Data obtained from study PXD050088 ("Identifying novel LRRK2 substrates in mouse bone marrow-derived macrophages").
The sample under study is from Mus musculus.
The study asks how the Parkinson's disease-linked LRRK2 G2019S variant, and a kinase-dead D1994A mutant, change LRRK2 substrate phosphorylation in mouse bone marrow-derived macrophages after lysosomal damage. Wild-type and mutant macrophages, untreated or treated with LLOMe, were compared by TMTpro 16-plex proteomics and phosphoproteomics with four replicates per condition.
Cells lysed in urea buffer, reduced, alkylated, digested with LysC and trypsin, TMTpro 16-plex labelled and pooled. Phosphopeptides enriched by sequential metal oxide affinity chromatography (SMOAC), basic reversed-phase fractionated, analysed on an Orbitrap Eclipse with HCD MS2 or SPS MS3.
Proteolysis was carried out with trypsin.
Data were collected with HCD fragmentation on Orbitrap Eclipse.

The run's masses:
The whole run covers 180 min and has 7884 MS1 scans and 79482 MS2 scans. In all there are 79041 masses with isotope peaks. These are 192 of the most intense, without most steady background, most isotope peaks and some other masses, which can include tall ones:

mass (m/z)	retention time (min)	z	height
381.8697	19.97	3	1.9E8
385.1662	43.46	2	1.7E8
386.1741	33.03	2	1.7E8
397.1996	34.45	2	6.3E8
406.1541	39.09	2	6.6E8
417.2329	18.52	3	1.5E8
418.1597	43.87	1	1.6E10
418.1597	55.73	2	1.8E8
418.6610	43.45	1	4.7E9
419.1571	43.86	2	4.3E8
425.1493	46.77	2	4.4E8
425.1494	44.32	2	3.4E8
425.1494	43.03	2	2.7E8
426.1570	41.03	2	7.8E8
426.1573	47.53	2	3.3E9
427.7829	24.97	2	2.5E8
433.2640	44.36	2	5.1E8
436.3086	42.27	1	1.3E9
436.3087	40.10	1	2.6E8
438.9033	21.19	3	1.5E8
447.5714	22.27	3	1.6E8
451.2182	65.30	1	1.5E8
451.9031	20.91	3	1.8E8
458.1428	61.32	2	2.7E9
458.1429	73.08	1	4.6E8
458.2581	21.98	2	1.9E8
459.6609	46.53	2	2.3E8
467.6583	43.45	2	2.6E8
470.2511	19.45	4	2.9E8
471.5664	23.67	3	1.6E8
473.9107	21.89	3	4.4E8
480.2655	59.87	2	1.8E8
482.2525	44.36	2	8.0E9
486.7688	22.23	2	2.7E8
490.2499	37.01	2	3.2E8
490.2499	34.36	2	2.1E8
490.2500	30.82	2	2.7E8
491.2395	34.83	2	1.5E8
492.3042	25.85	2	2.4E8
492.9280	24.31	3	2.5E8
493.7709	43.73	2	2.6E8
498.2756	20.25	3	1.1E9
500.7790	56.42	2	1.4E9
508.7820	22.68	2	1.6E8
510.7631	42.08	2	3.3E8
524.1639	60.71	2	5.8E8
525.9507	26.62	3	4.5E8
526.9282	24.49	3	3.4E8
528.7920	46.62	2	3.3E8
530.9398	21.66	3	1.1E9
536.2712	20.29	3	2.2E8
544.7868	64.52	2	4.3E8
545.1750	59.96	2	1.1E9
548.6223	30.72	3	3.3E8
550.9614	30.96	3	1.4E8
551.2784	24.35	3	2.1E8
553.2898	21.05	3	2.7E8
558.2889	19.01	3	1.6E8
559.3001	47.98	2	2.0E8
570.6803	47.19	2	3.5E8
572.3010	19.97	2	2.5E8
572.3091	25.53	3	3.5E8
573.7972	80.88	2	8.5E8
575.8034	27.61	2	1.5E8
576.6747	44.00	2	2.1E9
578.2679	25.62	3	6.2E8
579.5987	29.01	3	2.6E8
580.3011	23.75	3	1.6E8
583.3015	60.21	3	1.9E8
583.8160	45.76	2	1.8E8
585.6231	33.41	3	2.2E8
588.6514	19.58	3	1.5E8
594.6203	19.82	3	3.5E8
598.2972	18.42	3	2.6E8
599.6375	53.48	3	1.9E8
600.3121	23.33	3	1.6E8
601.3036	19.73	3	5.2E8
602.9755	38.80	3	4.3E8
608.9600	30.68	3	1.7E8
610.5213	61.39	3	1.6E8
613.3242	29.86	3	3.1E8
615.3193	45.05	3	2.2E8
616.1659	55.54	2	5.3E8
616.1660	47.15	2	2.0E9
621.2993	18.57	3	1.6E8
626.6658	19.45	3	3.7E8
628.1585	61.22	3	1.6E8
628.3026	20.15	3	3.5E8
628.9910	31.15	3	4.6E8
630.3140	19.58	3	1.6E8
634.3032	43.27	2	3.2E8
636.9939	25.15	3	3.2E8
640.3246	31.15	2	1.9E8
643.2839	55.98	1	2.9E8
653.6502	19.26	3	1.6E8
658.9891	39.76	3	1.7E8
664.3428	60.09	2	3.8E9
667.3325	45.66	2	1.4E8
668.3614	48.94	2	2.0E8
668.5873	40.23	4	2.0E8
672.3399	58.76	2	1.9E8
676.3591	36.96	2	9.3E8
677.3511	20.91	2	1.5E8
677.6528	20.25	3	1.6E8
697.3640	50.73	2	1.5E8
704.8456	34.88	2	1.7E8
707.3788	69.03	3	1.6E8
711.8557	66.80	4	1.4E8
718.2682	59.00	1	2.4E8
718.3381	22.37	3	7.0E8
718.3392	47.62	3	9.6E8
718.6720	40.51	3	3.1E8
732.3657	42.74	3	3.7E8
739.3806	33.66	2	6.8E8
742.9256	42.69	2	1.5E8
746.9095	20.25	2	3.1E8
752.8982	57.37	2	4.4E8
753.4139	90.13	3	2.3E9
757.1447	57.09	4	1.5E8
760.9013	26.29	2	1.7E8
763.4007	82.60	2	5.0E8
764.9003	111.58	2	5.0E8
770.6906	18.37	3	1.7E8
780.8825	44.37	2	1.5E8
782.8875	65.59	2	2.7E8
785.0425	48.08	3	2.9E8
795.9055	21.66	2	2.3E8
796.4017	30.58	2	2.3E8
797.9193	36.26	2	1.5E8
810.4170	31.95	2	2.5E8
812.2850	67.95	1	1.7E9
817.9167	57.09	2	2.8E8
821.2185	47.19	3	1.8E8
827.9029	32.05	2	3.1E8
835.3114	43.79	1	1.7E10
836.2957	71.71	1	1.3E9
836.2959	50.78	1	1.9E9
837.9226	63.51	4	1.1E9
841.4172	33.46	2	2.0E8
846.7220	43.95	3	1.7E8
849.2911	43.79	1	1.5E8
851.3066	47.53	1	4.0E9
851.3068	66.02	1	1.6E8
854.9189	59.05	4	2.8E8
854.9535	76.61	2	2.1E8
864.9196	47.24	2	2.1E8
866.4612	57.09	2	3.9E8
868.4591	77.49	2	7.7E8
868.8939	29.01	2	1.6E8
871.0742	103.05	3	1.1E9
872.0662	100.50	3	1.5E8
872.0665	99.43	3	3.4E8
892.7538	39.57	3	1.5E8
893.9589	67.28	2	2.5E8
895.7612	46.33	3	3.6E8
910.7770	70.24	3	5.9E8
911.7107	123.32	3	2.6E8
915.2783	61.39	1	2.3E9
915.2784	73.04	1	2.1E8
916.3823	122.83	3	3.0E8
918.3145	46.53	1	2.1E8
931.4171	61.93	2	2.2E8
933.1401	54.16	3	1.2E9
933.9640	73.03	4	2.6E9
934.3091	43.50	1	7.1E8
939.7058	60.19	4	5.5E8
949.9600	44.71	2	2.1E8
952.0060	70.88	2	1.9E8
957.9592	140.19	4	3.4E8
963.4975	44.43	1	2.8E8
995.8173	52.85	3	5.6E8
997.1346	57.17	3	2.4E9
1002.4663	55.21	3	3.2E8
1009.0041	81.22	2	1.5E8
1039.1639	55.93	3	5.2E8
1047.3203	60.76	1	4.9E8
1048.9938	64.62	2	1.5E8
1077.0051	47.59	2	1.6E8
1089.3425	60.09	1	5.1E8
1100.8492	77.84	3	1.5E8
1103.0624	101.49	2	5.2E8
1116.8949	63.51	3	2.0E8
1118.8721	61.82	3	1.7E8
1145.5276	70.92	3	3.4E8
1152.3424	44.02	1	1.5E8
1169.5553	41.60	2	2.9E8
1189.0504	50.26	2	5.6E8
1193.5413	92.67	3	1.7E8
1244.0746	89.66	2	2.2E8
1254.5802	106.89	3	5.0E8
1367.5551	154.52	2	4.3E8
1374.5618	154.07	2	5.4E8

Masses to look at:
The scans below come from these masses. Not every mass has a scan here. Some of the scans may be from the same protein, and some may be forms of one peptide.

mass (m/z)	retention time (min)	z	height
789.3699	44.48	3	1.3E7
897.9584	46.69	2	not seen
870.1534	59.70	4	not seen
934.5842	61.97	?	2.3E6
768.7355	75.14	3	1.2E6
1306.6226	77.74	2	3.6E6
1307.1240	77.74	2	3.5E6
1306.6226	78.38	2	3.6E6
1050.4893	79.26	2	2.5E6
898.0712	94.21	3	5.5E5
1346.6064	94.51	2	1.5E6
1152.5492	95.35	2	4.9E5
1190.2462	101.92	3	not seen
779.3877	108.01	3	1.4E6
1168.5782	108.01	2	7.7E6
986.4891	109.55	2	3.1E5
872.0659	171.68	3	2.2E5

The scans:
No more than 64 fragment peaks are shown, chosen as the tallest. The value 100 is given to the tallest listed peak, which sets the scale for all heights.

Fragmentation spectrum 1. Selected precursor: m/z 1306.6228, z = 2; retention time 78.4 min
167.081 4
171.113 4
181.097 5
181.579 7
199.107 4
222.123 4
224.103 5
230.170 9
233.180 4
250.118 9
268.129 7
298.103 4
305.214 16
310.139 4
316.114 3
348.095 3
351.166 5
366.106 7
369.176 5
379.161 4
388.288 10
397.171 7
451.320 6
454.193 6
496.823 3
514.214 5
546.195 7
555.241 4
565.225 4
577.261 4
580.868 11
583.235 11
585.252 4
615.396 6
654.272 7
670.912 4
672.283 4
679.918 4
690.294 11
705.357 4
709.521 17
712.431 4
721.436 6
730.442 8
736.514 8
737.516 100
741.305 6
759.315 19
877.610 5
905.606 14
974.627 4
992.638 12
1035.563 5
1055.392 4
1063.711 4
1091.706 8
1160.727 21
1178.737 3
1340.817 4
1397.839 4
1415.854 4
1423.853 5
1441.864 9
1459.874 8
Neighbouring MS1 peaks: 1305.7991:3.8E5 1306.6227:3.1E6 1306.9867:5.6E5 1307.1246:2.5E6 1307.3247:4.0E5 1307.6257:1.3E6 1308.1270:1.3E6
What each peak is:
690.294,y7
1055.392,y10 +PTS[+79.9663]
737.516,b1 +[+304.2071]-K[+304.2071]
905.606,b3 +PA
992.638,b4 +S
1091.706,b5 +V
672.283,y7-H2O
759.315,y8-H3PO4
974.627,b4-H2O
1160.727,b6-H3PO4
1459.874,b9-H3PO4
730.442,b9-H3PO4²⁺
709.521,a1
877.610,a3
1063.711,a5
171.113,int. PT-CO
181.097,int. PT-H2O
199.107,int. PT
298.103,int. EGE-H2O
316.114,int. EGE
348.095,int. S[+79.9663]PT-H2O
366.106,int. S[+79.9663]PT
514.214,int. PTEGE
585.252,int. PTEGEA
305.214,whole tag
Candidate: [+304.2071]-K[+304.2071]PASVS[+79.9663]PTTPTS[+79.9663]PTEGEAS (75%)
Source protein: Cytoplasmic dynein 1 light intermediate chain 1 (Dync1li1, Q8R1Q8), if the peptide is right

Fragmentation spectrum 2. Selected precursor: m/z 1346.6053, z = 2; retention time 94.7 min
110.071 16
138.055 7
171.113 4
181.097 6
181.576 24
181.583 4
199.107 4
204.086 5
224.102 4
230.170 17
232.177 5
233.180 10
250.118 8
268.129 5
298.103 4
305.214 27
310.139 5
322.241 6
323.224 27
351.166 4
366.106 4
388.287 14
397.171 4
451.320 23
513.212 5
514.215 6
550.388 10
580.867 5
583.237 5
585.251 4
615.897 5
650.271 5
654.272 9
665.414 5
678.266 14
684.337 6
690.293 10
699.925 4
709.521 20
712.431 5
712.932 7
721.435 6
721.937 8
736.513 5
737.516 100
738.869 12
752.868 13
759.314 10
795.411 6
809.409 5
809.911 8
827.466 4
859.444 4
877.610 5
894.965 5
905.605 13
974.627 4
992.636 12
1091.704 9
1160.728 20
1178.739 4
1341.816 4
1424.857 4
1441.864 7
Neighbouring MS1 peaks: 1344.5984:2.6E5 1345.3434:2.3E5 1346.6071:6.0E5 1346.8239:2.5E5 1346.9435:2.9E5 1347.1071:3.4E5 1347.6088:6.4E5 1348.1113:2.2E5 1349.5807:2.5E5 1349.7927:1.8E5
What each peak is:
690.293,y7
737.516,b1 +[+304.2071]-K[+304.2071]
905.605,b3 +PA
992.636,b4 +S
1091.704,b5 +V
759.314,y8-H3PO4
974.627,b4-H2O
1160.728,b6-H3PO4
709.521,a1
877.610,a3
366.106,int. S[+79.9663]PT
514.215,int. PTEGE
585.251,int. PTEGEA
305.214,whole tag
Candidate: [+304.2071]-K[+304.2071]PASVS[+79.9663]PTT[+79.9663]PTS[+79.9663]PTEGEAS (55%); alternatively [+304.2071]-K[+304.2071]PASVSPT[+79.9663]T[+79.9663]PTS[+79.9663]PTEGEAS (10%); alternatively [+304.2071]-K[+304.2071]PASVS[+79.9663]PT[+79.9663]TPTS[+79.9663]PTEGEAS (5%); alternatively [+304.2071]-K[+304.2071]PASVSPTT[+79.9663]PT[+79.9663]S[+79.9663]PTEGEAS (5%)
Source protein: Cytoplasmic dynein 1 light intermediate chain 1 (Dync1li1, Q8R1Q8), if the peptide is right

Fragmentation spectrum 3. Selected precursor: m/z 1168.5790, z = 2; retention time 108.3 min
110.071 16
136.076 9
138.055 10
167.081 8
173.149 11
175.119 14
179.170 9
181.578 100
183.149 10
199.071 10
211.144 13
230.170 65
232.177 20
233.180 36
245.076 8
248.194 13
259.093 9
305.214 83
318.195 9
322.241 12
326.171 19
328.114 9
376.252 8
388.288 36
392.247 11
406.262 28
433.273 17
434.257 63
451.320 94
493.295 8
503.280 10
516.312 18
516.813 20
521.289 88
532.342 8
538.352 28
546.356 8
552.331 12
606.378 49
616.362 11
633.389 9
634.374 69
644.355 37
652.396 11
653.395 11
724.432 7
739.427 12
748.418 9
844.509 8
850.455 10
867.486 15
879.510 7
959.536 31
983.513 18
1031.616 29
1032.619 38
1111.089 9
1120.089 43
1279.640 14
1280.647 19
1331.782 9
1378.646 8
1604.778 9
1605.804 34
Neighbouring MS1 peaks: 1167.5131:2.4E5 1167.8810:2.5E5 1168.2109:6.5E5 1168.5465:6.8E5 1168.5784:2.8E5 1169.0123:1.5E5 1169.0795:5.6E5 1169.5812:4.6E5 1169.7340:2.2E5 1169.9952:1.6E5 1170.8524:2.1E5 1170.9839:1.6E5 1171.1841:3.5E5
What each peak is:
451.320,y1 +K[+304.2071]
538.352,y2 +S
652.396,y3 +N
739.427,y4 +S
867.486,y5 +Q
434.257,b1 +[+304.2071]-E
521.289,b2 +S
634.374,b3 +L
844.509,b5 +PL
959.536,b6 +D
850.455,y5-NH3
1279.640,y9-H3PO4
503.280,b2-H2O
616.362,b3-H2O
406.262,a1
493.295,a2
606.378,a3
326.171,int. PLD
305.214,whole tag
1280.647,y9-H3PO4 isotope
Candidate: [+304.2071]-ESLPLDLS[+79.9663]DDQSNSK[+304.2071] (99%)
Source protein: Nuclear valosin-containing protein-like (Nvl, Q9DBY8)

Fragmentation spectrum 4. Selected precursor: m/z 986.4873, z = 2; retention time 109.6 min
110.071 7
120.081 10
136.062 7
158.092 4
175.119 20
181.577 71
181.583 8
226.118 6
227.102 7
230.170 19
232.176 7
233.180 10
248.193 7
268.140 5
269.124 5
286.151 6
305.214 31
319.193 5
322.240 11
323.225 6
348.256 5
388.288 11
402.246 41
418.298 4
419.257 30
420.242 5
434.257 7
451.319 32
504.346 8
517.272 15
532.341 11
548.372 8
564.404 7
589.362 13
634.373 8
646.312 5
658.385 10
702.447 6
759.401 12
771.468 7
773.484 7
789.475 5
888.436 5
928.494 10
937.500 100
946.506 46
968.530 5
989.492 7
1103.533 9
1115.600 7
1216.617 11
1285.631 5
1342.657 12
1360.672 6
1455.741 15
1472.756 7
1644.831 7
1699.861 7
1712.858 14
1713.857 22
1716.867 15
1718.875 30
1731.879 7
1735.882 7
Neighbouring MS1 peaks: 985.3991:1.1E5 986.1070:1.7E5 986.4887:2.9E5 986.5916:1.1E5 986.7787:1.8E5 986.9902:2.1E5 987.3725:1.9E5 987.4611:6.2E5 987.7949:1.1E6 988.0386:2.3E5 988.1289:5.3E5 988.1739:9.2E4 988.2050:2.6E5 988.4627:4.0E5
What each peak is:
175.119,y1 +R
402.246,y3 +VQ
517.272,y4 +D
646.312,y5 +Q[+0.9840]
759.401,y6 +L
888.436,y7 +E
419.257,b1 +[+304.2071]-N
532.341,b2 +L
589.362,b3 +G
789.475,b5 +SI
158.092,y1-NH3
286.151,y2-NH3
1285.631,y11-H3PO4
1342.657,y12-H3PO4
1455.741,y13-H3PO4
658.385,b4-H2O
771.468,b5-H2O
1115.600,b8-H3PO4
1472.756,b11-H3PO4
504.346,a2
937.500,p-H3PO4²⁺
305.214,whole tag
Candidate: [+304.2071]-NLGSINT[+79.9663]ELQ[+0.9840]DVQR (90%)
Source protein: Vesicle-trafficking protein SEC22b (Sec22b, O08547)

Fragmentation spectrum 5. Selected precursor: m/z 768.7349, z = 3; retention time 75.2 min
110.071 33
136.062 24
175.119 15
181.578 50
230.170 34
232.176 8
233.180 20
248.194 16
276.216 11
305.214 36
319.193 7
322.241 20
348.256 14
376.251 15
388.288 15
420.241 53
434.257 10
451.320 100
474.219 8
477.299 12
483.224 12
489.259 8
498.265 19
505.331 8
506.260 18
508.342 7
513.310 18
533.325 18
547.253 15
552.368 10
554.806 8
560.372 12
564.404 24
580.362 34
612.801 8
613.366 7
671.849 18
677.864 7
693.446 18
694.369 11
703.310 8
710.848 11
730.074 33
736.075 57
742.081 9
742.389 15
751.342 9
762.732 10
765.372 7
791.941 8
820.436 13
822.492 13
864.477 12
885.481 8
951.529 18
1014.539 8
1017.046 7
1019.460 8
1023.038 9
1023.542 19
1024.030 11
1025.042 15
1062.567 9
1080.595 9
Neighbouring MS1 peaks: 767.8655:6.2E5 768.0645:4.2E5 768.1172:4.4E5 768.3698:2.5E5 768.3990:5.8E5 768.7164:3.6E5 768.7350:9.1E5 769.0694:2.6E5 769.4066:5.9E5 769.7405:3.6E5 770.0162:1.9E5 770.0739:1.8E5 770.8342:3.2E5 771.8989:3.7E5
What each peak is:
451.320,y1 +K[+304.2071]
580.362,y2 +E
693.446,y3 +L
822.492,y4 +E
951.529,y5 +E
376.251,b1 +[+304.2071]-A
513.310,b2 +H
612.801,b8²⁺
1062.567,y6-NH3
885.481,b6-H3PO4
483.224,b6-H2O²⁺
547.253,b7-H2O²⁺
348.256,a1
110.071,imm H
305.214,whole tag
Candidate: [+304.2071]-AHTS[+79.9663]TTQLQEELEK[+304.2071] isolated at M+1 (30%); alternatively [+304.2071]-AHT[+79.9663]STTQLQEELEK[+304.2071] isolated at M+1 (30%); alternatively [+304.2071]-AHTST[+79.9663]TQLQEELEK[+304.2071] isolated at M+1 (15%); alternatively [+304.2071]-AHTSTT[+79.9663]QLQEELEK[+304.2071] isolated at M+1 (15%)
Source protein: SEC23-interacting protein (Sec23ip, Q6NZC7)

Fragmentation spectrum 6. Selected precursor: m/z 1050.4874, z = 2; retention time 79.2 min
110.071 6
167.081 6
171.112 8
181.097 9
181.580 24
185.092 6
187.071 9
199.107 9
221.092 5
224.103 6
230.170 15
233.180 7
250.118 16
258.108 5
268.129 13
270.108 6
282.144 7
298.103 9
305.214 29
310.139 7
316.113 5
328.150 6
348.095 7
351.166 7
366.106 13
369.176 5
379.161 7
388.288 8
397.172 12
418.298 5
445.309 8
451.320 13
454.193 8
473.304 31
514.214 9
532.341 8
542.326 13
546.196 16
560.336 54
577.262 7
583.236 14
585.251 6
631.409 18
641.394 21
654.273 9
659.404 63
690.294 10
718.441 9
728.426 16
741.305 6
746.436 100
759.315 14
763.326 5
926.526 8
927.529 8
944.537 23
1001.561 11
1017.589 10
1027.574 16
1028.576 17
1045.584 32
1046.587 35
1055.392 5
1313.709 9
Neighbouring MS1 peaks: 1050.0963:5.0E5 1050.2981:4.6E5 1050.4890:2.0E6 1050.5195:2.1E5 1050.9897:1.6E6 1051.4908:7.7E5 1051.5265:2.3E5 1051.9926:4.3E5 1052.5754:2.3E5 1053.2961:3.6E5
What each peak is:
690.294,y7
1055.392,y10 +PTS[+79.9663]
473.304,b2 +[+304.2071]-PA
560.336,b3 +S
659.404,b4 +V
746.436,b5 +S
944.537,b7 +PT
1045.584,b8 +T
759.315,y8-H3PO4
542.326,b3-H2O
641.394,b4-H2O
728.426,b5-H2O
926.526,b7-H2O
1027.574,b8-H2O
445.309,a2
532.341,a3
631.409,a4
718.441,a5
1017.589,a8
167.081,int. SP-H2O
171.112,int. PT-CO
181.097,int. PT-H2O
185.092,int. SP
187.071,int. EG
199.107,int. PT
258.108,int. GEA
298.103,int. EGE-H2O
310.139,int. PTE-H2O
316.113,int. EGE
328.150,int. PTE
348.095,int. PTS[+79.9663]-H2O
366.106,int. PTS[+79.9663]
514.214,int. PTEGE
585.251,int. PTEGEA
305.214,whole tag
927.529,b7-H2O isotope
1028.576,b8-H2O isotope
1046.587,b8 isotope
Candidate: [+304.2071]-PASVSPTTPTS[+79.9663]PTEGEAS (85%)
Source protein: Cytoplasmic dynein 1 light intermediate chain 1 (Dync1li1, Q8R1Q8)

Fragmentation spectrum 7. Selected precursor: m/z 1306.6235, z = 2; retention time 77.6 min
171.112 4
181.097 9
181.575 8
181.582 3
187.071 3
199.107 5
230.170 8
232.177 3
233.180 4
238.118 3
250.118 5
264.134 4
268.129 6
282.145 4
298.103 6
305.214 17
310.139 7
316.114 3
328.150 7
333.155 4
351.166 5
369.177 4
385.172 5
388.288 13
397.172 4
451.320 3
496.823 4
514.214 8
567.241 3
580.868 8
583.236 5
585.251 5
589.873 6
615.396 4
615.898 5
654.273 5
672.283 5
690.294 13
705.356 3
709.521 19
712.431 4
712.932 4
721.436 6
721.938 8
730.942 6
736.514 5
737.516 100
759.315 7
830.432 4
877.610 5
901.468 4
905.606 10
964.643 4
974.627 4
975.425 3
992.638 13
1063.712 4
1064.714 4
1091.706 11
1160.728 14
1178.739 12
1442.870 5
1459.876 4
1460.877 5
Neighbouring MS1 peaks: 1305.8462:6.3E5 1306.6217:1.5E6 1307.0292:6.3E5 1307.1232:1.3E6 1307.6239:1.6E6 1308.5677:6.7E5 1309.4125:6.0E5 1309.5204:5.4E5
What each peak is:
690.294,y7
737.516,b1 +[+304.2071]-K[+304.2071]
905.606,b3 +PA
992.638,b4 +S
1091.706,b5 +V
1178.739,b6 +S
672.283,y7-H2O
759.315,y8-H3PO4
974.627,b4-H2O
1160.728,b6-H2O
1459.876,b9-H3PO4
709.521,a1
877.610,a3
964.643,a4
1063.712,a5
171.112,int. PT-CO
181.097,int. PT-H2O
187.071,int. EG
199.107,int. PT
298.103,int. EGE-H2O
310.139,int. PTE-H2O
316.114,int. EGE
328.150,int. PTE
385.172,int. PTEG
514.214,int. PTEGE
585.251,int. PTEGEA
305.214,whole tag
1064.714,a5 isotope
1460.877,b9-H3PO4 isotope
Candidate: [+304.2071]-K[+304.2071]PASVSPTT[+79.9663]PTS[+79.9663]PTEGEAS (65%); alternatively [+304.2071]-K[+304.2071]PASVSPT[+79.9663]TPTS[+79.9663]PTEGEAS (15%)
Source protein: Cytoplasmic dynein 1 light intermediate chain 1 (Dync1li1, Q8R1Q8), if the peptide is right

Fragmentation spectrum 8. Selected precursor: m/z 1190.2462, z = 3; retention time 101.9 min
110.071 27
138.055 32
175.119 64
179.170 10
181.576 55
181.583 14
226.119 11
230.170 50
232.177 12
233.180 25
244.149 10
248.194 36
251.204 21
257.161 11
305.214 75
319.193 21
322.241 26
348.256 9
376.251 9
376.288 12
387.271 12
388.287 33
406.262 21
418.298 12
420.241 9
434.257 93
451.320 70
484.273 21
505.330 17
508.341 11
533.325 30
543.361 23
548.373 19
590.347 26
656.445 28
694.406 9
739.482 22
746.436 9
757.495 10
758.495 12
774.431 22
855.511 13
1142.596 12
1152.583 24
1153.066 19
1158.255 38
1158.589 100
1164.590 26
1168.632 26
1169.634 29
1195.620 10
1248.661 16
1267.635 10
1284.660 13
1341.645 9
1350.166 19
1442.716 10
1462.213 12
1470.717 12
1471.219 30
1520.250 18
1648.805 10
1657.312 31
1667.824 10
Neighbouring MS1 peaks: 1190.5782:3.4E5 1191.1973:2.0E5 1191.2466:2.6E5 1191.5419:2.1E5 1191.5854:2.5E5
What each peak is:
175.119,y1 +R
387.271,y3 +LV
543.361,y5 +GV
656.445,y6 +I
434.257,b1 +[+304.2071]-E
533.325,b2 +V
590.347,b3 +G
774.431,b5 +PS
257.161,y2-NH3
739.482,y7-H3PO4
1168.632,y11-H3PO4
406.262,a1
505.330,a2
746.436,a5
305.214,whole tag
1169.634,y11-H3PO4 isotope
Candidate: [+304.2071]-EVGPSPGGGGSGINPAYRTEDANEDT[+79.9663]IGVLVR (75%)
Source protein: Tumor necrosis factor receptor superfamily member 19L (Relt, Q8BX43), if the peptide is right

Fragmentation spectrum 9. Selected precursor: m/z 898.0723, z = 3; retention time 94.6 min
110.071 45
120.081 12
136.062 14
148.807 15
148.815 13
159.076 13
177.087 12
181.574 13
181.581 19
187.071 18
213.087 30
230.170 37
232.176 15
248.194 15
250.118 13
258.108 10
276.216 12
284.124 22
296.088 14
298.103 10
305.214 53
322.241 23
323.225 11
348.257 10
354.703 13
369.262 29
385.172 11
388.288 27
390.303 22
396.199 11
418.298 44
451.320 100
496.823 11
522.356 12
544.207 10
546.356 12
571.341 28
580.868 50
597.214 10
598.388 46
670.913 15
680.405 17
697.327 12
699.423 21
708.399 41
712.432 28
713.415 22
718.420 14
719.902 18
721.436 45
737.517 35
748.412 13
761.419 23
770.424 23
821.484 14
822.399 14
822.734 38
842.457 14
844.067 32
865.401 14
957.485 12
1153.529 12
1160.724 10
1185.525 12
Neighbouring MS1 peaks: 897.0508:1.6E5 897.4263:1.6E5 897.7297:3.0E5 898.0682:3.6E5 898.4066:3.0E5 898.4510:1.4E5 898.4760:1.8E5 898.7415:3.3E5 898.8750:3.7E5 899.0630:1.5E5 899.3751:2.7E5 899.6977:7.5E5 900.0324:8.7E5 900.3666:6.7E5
What each peak is:
177.087,y2 +AS
737.517,b1 +[+304.2071]-K[+304.2071]
369.262,b1²⁺
496.823,b4²⁺ +PAS
546.356,b5²⁺ +V
159.076,y2-H2O
1160.724,b6-H3PO4
580.868,b6-H3PO4²⁺
719.902,b8-H3PO4²⁺
770.424,b9-H3PO4²⁺
1185.525,b16-NH3²⁺
305.214,whole tag
Candidate: [+304.2071]-K[+304.2071]PASVS[+79.9663]PT[+79.9663]TPTS[+79.9663]PTEGEAS (15%); alternatively [+304.2071]-K[+304.2071]PASVS[+79.9663]PTT[+79.9663]PTS[+79.9663]PTEGEAS (10%); alternatively [+304.2071]-K[+304.2071]PASVS[+79.9663]PT[+79.9663]TPTSPT[+79.9663]EGEAS (5%)
Source protein: Cytoplasmic dynein 1 light intermediate chain 1 (Dync1li1, Q8R1Q8), if the peptide is right

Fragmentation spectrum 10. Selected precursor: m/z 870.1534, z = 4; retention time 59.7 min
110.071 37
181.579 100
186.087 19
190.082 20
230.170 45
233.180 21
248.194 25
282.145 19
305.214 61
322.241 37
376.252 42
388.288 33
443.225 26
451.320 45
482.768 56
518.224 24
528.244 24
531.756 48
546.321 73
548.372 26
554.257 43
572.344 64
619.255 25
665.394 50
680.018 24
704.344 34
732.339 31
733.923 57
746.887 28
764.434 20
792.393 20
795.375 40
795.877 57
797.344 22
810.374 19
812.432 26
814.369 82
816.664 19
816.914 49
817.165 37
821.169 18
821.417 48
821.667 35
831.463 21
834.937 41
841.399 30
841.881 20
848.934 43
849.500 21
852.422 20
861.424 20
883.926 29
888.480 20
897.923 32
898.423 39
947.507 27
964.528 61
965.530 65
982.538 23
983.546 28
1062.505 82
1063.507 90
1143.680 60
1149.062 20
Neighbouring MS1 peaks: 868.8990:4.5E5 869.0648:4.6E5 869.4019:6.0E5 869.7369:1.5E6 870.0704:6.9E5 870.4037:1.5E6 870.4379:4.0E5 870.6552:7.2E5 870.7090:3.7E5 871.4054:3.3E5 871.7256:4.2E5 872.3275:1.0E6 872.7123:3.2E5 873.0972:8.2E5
What each peak is:
451.320,y1 +K[+304.2071]
1143.680,y8
572.344,y8²⁺
665.394,y10²⁺ +SV
733.923,y11²⁺ +H
888.480,y14²⁺ +DGH
680.018,y16³⁺ +FD
1149.062,y19²⁺ +SGD
376.252,b1 +[+304.2071]-A
546.321,b3-H3PO4
810.374,b5-H3PO4
110.071,imm H
305.214,whole tag
Candidate: [+304.2071]-ATS[+79.9663]PS[+79.9663]SSVSGDFDDGHHSVPTPGPSRK[+304.2071] (40%); alternatively [+304.2071]-ATS[+79.9663]PSS[+79.9663]SVSGDFDDGHHSVPTPGPSRK[+304.2071] (20%); alternatively [+304.2071]-ATS[+79.9663]PSSS[+79.9663]VSGDFDDGHHSVPTPGPSRK[+304.2071] (20%)
Source protein: Protein polybromo-1 (Pbrm1, Q8BSQ9), if the peptide is right

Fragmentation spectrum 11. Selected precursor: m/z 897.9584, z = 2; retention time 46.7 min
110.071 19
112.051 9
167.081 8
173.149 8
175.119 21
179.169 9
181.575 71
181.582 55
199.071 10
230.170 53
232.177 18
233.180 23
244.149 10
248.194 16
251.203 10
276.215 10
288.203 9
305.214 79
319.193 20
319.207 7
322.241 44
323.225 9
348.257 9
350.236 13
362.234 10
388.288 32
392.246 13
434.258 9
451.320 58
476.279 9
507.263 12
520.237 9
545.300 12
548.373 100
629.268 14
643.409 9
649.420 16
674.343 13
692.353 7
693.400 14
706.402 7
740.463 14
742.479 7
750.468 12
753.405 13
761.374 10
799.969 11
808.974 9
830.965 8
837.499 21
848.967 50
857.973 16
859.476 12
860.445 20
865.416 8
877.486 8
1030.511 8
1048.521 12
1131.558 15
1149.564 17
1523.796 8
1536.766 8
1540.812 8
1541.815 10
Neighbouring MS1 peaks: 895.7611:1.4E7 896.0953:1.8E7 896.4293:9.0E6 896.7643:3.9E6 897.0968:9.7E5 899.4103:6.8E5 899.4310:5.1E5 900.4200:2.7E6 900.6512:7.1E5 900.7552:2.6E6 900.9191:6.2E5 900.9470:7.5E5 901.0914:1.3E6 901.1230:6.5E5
What each peak is:
451.320,y1 +K[+304.2071]
548.373,y2 +P
649.420,y3 +T
750.468,y4 +T
837.499,y5 +S
362.234,b1 +[+304.2071]-G
476.279,b2 +N
692.353,b4 +SE
545.300,b3-H2O
674.343,b4-H2O
761.374,b5-H3PO4
860.445,b6-H3PO4
1048.521,b8-H3PO4
1149.564,b9-H3PO4
848.967,p-H3PO4²⁺
305.214,whole tag
Candidate: [+304.2071]-GNSES[+79.9663]VSTTPK[+304.2071] (65%); alternatively [+304.2071]-GNS[+79.9663]ESVSTTPK[+304.2071] (35%)
Source protein: Nuclear valosin-containing protein-like (Nvl, Q9DBY8)

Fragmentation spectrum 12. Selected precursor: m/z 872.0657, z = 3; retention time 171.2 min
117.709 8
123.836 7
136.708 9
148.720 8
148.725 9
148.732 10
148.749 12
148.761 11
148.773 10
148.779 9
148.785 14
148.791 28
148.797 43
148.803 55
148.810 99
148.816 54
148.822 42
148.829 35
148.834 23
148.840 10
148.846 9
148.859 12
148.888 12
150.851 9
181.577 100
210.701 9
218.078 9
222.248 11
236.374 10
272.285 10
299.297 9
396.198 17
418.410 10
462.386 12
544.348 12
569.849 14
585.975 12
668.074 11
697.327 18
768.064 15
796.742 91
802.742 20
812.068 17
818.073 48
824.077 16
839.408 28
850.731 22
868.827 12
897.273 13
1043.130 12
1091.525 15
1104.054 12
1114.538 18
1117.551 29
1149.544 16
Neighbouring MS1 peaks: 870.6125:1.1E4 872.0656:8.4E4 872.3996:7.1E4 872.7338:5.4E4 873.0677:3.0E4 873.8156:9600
What each peak is: -
Candidate: no peptide assigned

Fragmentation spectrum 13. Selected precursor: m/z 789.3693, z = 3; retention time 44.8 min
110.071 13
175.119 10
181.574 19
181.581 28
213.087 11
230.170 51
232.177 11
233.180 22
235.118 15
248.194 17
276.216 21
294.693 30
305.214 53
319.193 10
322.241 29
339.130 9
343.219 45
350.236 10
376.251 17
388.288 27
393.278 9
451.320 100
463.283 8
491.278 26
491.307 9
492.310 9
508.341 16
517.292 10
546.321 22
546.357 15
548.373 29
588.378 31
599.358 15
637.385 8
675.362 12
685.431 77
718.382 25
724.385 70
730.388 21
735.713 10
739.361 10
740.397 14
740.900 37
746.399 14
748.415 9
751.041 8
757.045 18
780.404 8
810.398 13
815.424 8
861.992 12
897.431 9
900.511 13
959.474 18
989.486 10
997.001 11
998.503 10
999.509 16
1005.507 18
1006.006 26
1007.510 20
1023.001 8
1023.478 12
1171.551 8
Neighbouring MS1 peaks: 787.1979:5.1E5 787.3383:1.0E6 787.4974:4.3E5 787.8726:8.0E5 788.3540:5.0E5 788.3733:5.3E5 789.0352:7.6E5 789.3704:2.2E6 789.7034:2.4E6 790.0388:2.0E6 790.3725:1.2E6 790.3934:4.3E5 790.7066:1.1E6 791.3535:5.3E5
What each peak is:
451.320,y1 +K[+304.2071]
588.378,y2 +H
294.693,y2²⁺
685.431,y3 +P
343.219,y3²⁺
517.292,y6²⁺ +YGQ
376.251,b1 +[+304.2071]-A
491.278,b2 +D
739.361,b4 +M[+15.9949]T
810.398,b5 +A
897.431,b6 +S
675.362,b4-CH4SO
746.399,b5-CH4SO
1023.478,b8-H3PO4
463.283,a2
110.071,imm H
305.214,whole tag
Candidate: [+304.2071]-ADM[+15.9949]TASGS[+79.9663]PDYGQPHK[+304.2071] (90%); alternatively [+304.2071]-ADM[+15.9949]TASGSPDY[+79.9663]GQPHK[+304.2071] (5%)
Source protein: Friend leukemia integration 1 transcription factor (Fli1, P26323)

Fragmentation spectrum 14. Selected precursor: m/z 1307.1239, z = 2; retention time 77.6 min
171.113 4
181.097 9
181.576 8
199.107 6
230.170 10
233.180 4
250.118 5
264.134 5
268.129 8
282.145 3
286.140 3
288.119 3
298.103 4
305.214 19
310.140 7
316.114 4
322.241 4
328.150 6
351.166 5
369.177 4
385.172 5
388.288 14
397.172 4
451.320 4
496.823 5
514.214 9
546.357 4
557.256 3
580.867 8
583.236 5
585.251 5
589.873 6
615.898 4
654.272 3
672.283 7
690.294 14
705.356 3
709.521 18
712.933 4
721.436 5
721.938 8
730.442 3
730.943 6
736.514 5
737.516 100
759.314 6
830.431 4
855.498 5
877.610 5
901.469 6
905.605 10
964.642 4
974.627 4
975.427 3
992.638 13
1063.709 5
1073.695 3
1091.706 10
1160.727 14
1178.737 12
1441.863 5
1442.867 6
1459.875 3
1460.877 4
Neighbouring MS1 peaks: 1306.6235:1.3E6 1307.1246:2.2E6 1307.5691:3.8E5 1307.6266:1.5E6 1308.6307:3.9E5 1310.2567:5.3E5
What each peak is:
690.294,y7
737.516,b1 +[+304.2071]-K[+304.2071]
905.605,b3 +PA
992.638,b4 +S
1091.706,b5 +V
1178.737,b6 +S
288.119,y3-H2O
672.283,y7-H2O
759.314,y8-H3PO4
974.627,b4-H2O
1073.695,b5-H2O
1160.727,b6-H2O
1459.875,b9-H3PO4
730.442,b9-H3PO4²⁺
709.521,a1
877.610,a3
964.642,a4
1063.709,a5
171.113,int. PT-CO
181.097,int. PT-H2O
199.107,int. PT
268.129,int. SPT-H2O
286.140,int. SPT
298.103,int. EGE-H2O
310.140,int. PTE-H2O
316.114,int. EGE
328.150,int. PTE
385.172,int. PTEG
514.214,int. PTEGE
585.251,int. PTEGEA
305.214,whole tag
730.943,b9-H3PO4²⁺ isotope
1460.877,b9-H3PO4 isotope
Candidate: [+304.2071]-K[+304.2071]PASVSPTT[+79.9663]PTS[+79.9663]PTEGEAS isolated at M+1 (65%); alternatively [+304.2071]-K[+304.2071]PASVSPT[+79.9663]TPTS[+79.9663]PTEGEAS isolated at M+1 (15%)
Source protein: Cytoplasmic dynein 1 light intermediate chain 1 (Dync1li1, Q8R1Q8), if the peptide is right

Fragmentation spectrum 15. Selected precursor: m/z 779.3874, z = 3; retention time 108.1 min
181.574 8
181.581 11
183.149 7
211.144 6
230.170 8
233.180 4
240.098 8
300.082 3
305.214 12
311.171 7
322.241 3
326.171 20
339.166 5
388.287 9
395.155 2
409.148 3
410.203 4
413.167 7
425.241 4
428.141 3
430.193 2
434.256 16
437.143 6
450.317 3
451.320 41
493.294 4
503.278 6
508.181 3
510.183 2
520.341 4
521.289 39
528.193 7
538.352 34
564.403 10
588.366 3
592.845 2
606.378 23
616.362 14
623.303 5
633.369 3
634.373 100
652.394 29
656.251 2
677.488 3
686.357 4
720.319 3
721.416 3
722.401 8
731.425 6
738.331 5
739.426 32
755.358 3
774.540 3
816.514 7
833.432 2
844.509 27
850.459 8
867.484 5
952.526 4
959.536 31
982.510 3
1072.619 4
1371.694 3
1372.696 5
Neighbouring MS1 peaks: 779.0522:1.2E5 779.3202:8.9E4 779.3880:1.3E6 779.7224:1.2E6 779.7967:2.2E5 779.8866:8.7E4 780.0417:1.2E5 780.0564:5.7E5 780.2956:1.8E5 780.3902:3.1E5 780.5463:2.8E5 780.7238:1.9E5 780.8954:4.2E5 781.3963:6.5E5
The same neutral mass as scan 3, at another charge and at about the same time. The peaks in common include that scan's b3, b5, b6, y1, y2, y3, y4 and y5.
What each peak is:
451.320,y1 +K[+304.2071]
538.352,y2 +S
652.394,y3 +N
739.426,y4 +S
867.484,y5 +Q
982.510,y6 +D
434.256,b1 +[+304.2071]-E
521.289,b2 +S
634.373,b3 +L
731.425,b4 +P
844.509,b5 +L
959.536,b6 +D
1072.619,b7 +L
520.341,y2-H2O
721.416,y4-H2O
722.401,y4-NH3
850.459,y5-NH3
425.241,y5-H2O²⁺
503.278,b2-H2O
616.362,b3-H2O
1371.694,b10-H3PO4
493.294,a2
606.378,a3
816.514,a5
183.149,int. LP-CO
211.144,int. LP
326.171,int. PLD
305.214,whole tag
1372.696,b10-H3PO4 isotope
Candidate: [+304.2071]-ESLPLDLS[+79.9663]DDQSNSK[+304.2071] (99%)
Source protein: Nuclear valosin-containing protein-like (Nvl, Q9DBY8)

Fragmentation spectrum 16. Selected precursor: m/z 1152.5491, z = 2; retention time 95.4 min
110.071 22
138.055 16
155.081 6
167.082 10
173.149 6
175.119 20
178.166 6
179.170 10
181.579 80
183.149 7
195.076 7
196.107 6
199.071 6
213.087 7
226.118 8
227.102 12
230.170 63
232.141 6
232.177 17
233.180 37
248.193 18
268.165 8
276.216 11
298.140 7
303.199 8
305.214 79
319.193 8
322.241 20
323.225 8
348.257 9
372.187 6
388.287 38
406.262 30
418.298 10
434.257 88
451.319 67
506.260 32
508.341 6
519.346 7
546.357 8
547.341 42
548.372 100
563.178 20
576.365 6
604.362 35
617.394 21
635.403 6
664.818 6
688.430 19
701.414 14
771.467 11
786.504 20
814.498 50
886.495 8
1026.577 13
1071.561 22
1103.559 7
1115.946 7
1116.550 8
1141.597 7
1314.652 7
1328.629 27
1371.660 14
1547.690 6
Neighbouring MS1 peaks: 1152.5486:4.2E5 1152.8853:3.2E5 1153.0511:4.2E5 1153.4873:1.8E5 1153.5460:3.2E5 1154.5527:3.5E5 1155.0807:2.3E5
What each peak is:
451.319,y1 +K[+304.2071]
548.372,y2 +P
434.257,b1 +[+304.2071]-E
547.341,b2 +L
604.362,b3 +G
701.414,b4 +P
814.498,b5 +L
1026.577,b7 +PD
1141.597,b8 +D
1371.660,b10 +DD
617.394,y3-H3PO4
688.430,y4-H3PO4
406.262,a1
519.346,a2
576.365,a3
786.504,a5
1103.559,p-H3PO4²⁺
155.081,int. GP
213.087,int. PD
268.165,int. LGP
305.214,whole tag
Candidate: [+304.2071]-ELGPLPDDDDM[+15.9949]AS[+79.9663]PK[+304.2071] (99%)
Source protein: Protein polybromo-1 (Pbrm1, Q8BSQ9)

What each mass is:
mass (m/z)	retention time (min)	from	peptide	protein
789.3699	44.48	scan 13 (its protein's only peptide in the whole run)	[+304.2071]-ADM[+15.9949]TASGS[+79.9663]PDYGQPHK[+304.2071] (site uncertain)	Fli1 (rests on one peptide)
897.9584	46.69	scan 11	[+304.2071]-GNSES[+79.9663]VSTTPK[+304.2071] (site uncertain)	Nvl
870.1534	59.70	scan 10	[+304.2071]-ATS[+79.9663]PS[+79.9663]SSVSGDFDDGHHSVPTPGPSRK[+304.2071] (only a guess)	Pbrm1, if the peptide is right
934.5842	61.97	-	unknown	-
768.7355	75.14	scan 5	[+304.2071]-AHTS[+79.9663]TTQLQEELEK[+304.2071] isolated at M+1 (site uncertain)	Sec23ip
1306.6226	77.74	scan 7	[+304.2071]-K[+304.2071]PASVSPTT[+79.9663]PTS[+79.9663]PTEGEAS (uncertain)	Dync1li1, if the peptide is right
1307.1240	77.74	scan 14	[+304.2071]-K[+304.2071]PASVSPTT[+79.9663]PTS[+79.9663]PTEGEAS isolated at M+1 (uncertain)	Dync1li1, if the peptide is right
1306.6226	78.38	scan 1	[+304.2071]-K[+304.2071]PASVS[+79.9663]PTTPTS[+79.9663]PTEGEAS (uncertain)	Dync1li1, if the peptide is right
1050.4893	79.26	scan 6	[+304.2071]-PASVSPTTPTS[+79.9663]PTEGEAS	Dync1li1
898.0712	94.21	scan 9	[+304.2071]-K[+304.2071]PASVS[+79.9663]PT[+79.9663]TPTS[+79.9663]PTEGEAS (only a guess)	Dync1li1, if the peptide is right
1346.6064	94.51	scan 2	[+304.2071]-K[+304.2071]PASVS[+79.9663]PTT[+79.9663]PTS[+79.9663]PTEGEAS (uncertain)	Dync1li1, if the peptide is right
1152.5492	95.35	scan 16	[+304.2071]-ELGPLPDDDDM[+15.9949]AS[+79.9663]PK[+304.2071]	Pbrm1
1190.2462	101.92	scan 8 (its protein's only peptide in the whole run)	[+304.2071]-EVGPSPGGGGSGINPAYRTEDANEDT[+79.9663]IGVLVR (uncertain)	Relt, if the peptide is right (rests on one peptide)
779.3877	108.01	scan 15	[+304.2071]-ESLPLDLS[+79.9663]DDQSNSK[+304.2071]	Nvl
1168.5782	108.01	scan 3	[+304.2071]-ESLPLDLS[+79.9663]DDQSNSK[+304.2071]	Nvl
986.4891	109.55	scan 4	[+304.2071]-NLGSINT[+79.9663]ELQ[+0.9840]DVQR	Sec22b
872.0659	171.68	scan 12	unknown	-

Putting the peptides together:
- Scans 3, 11 and 15: 2 peptides of Nuclear valosin-containing protein-like (Nvl, Q9DBY8). These scans cover residues 129-139 and 183-197 of its 855 residues.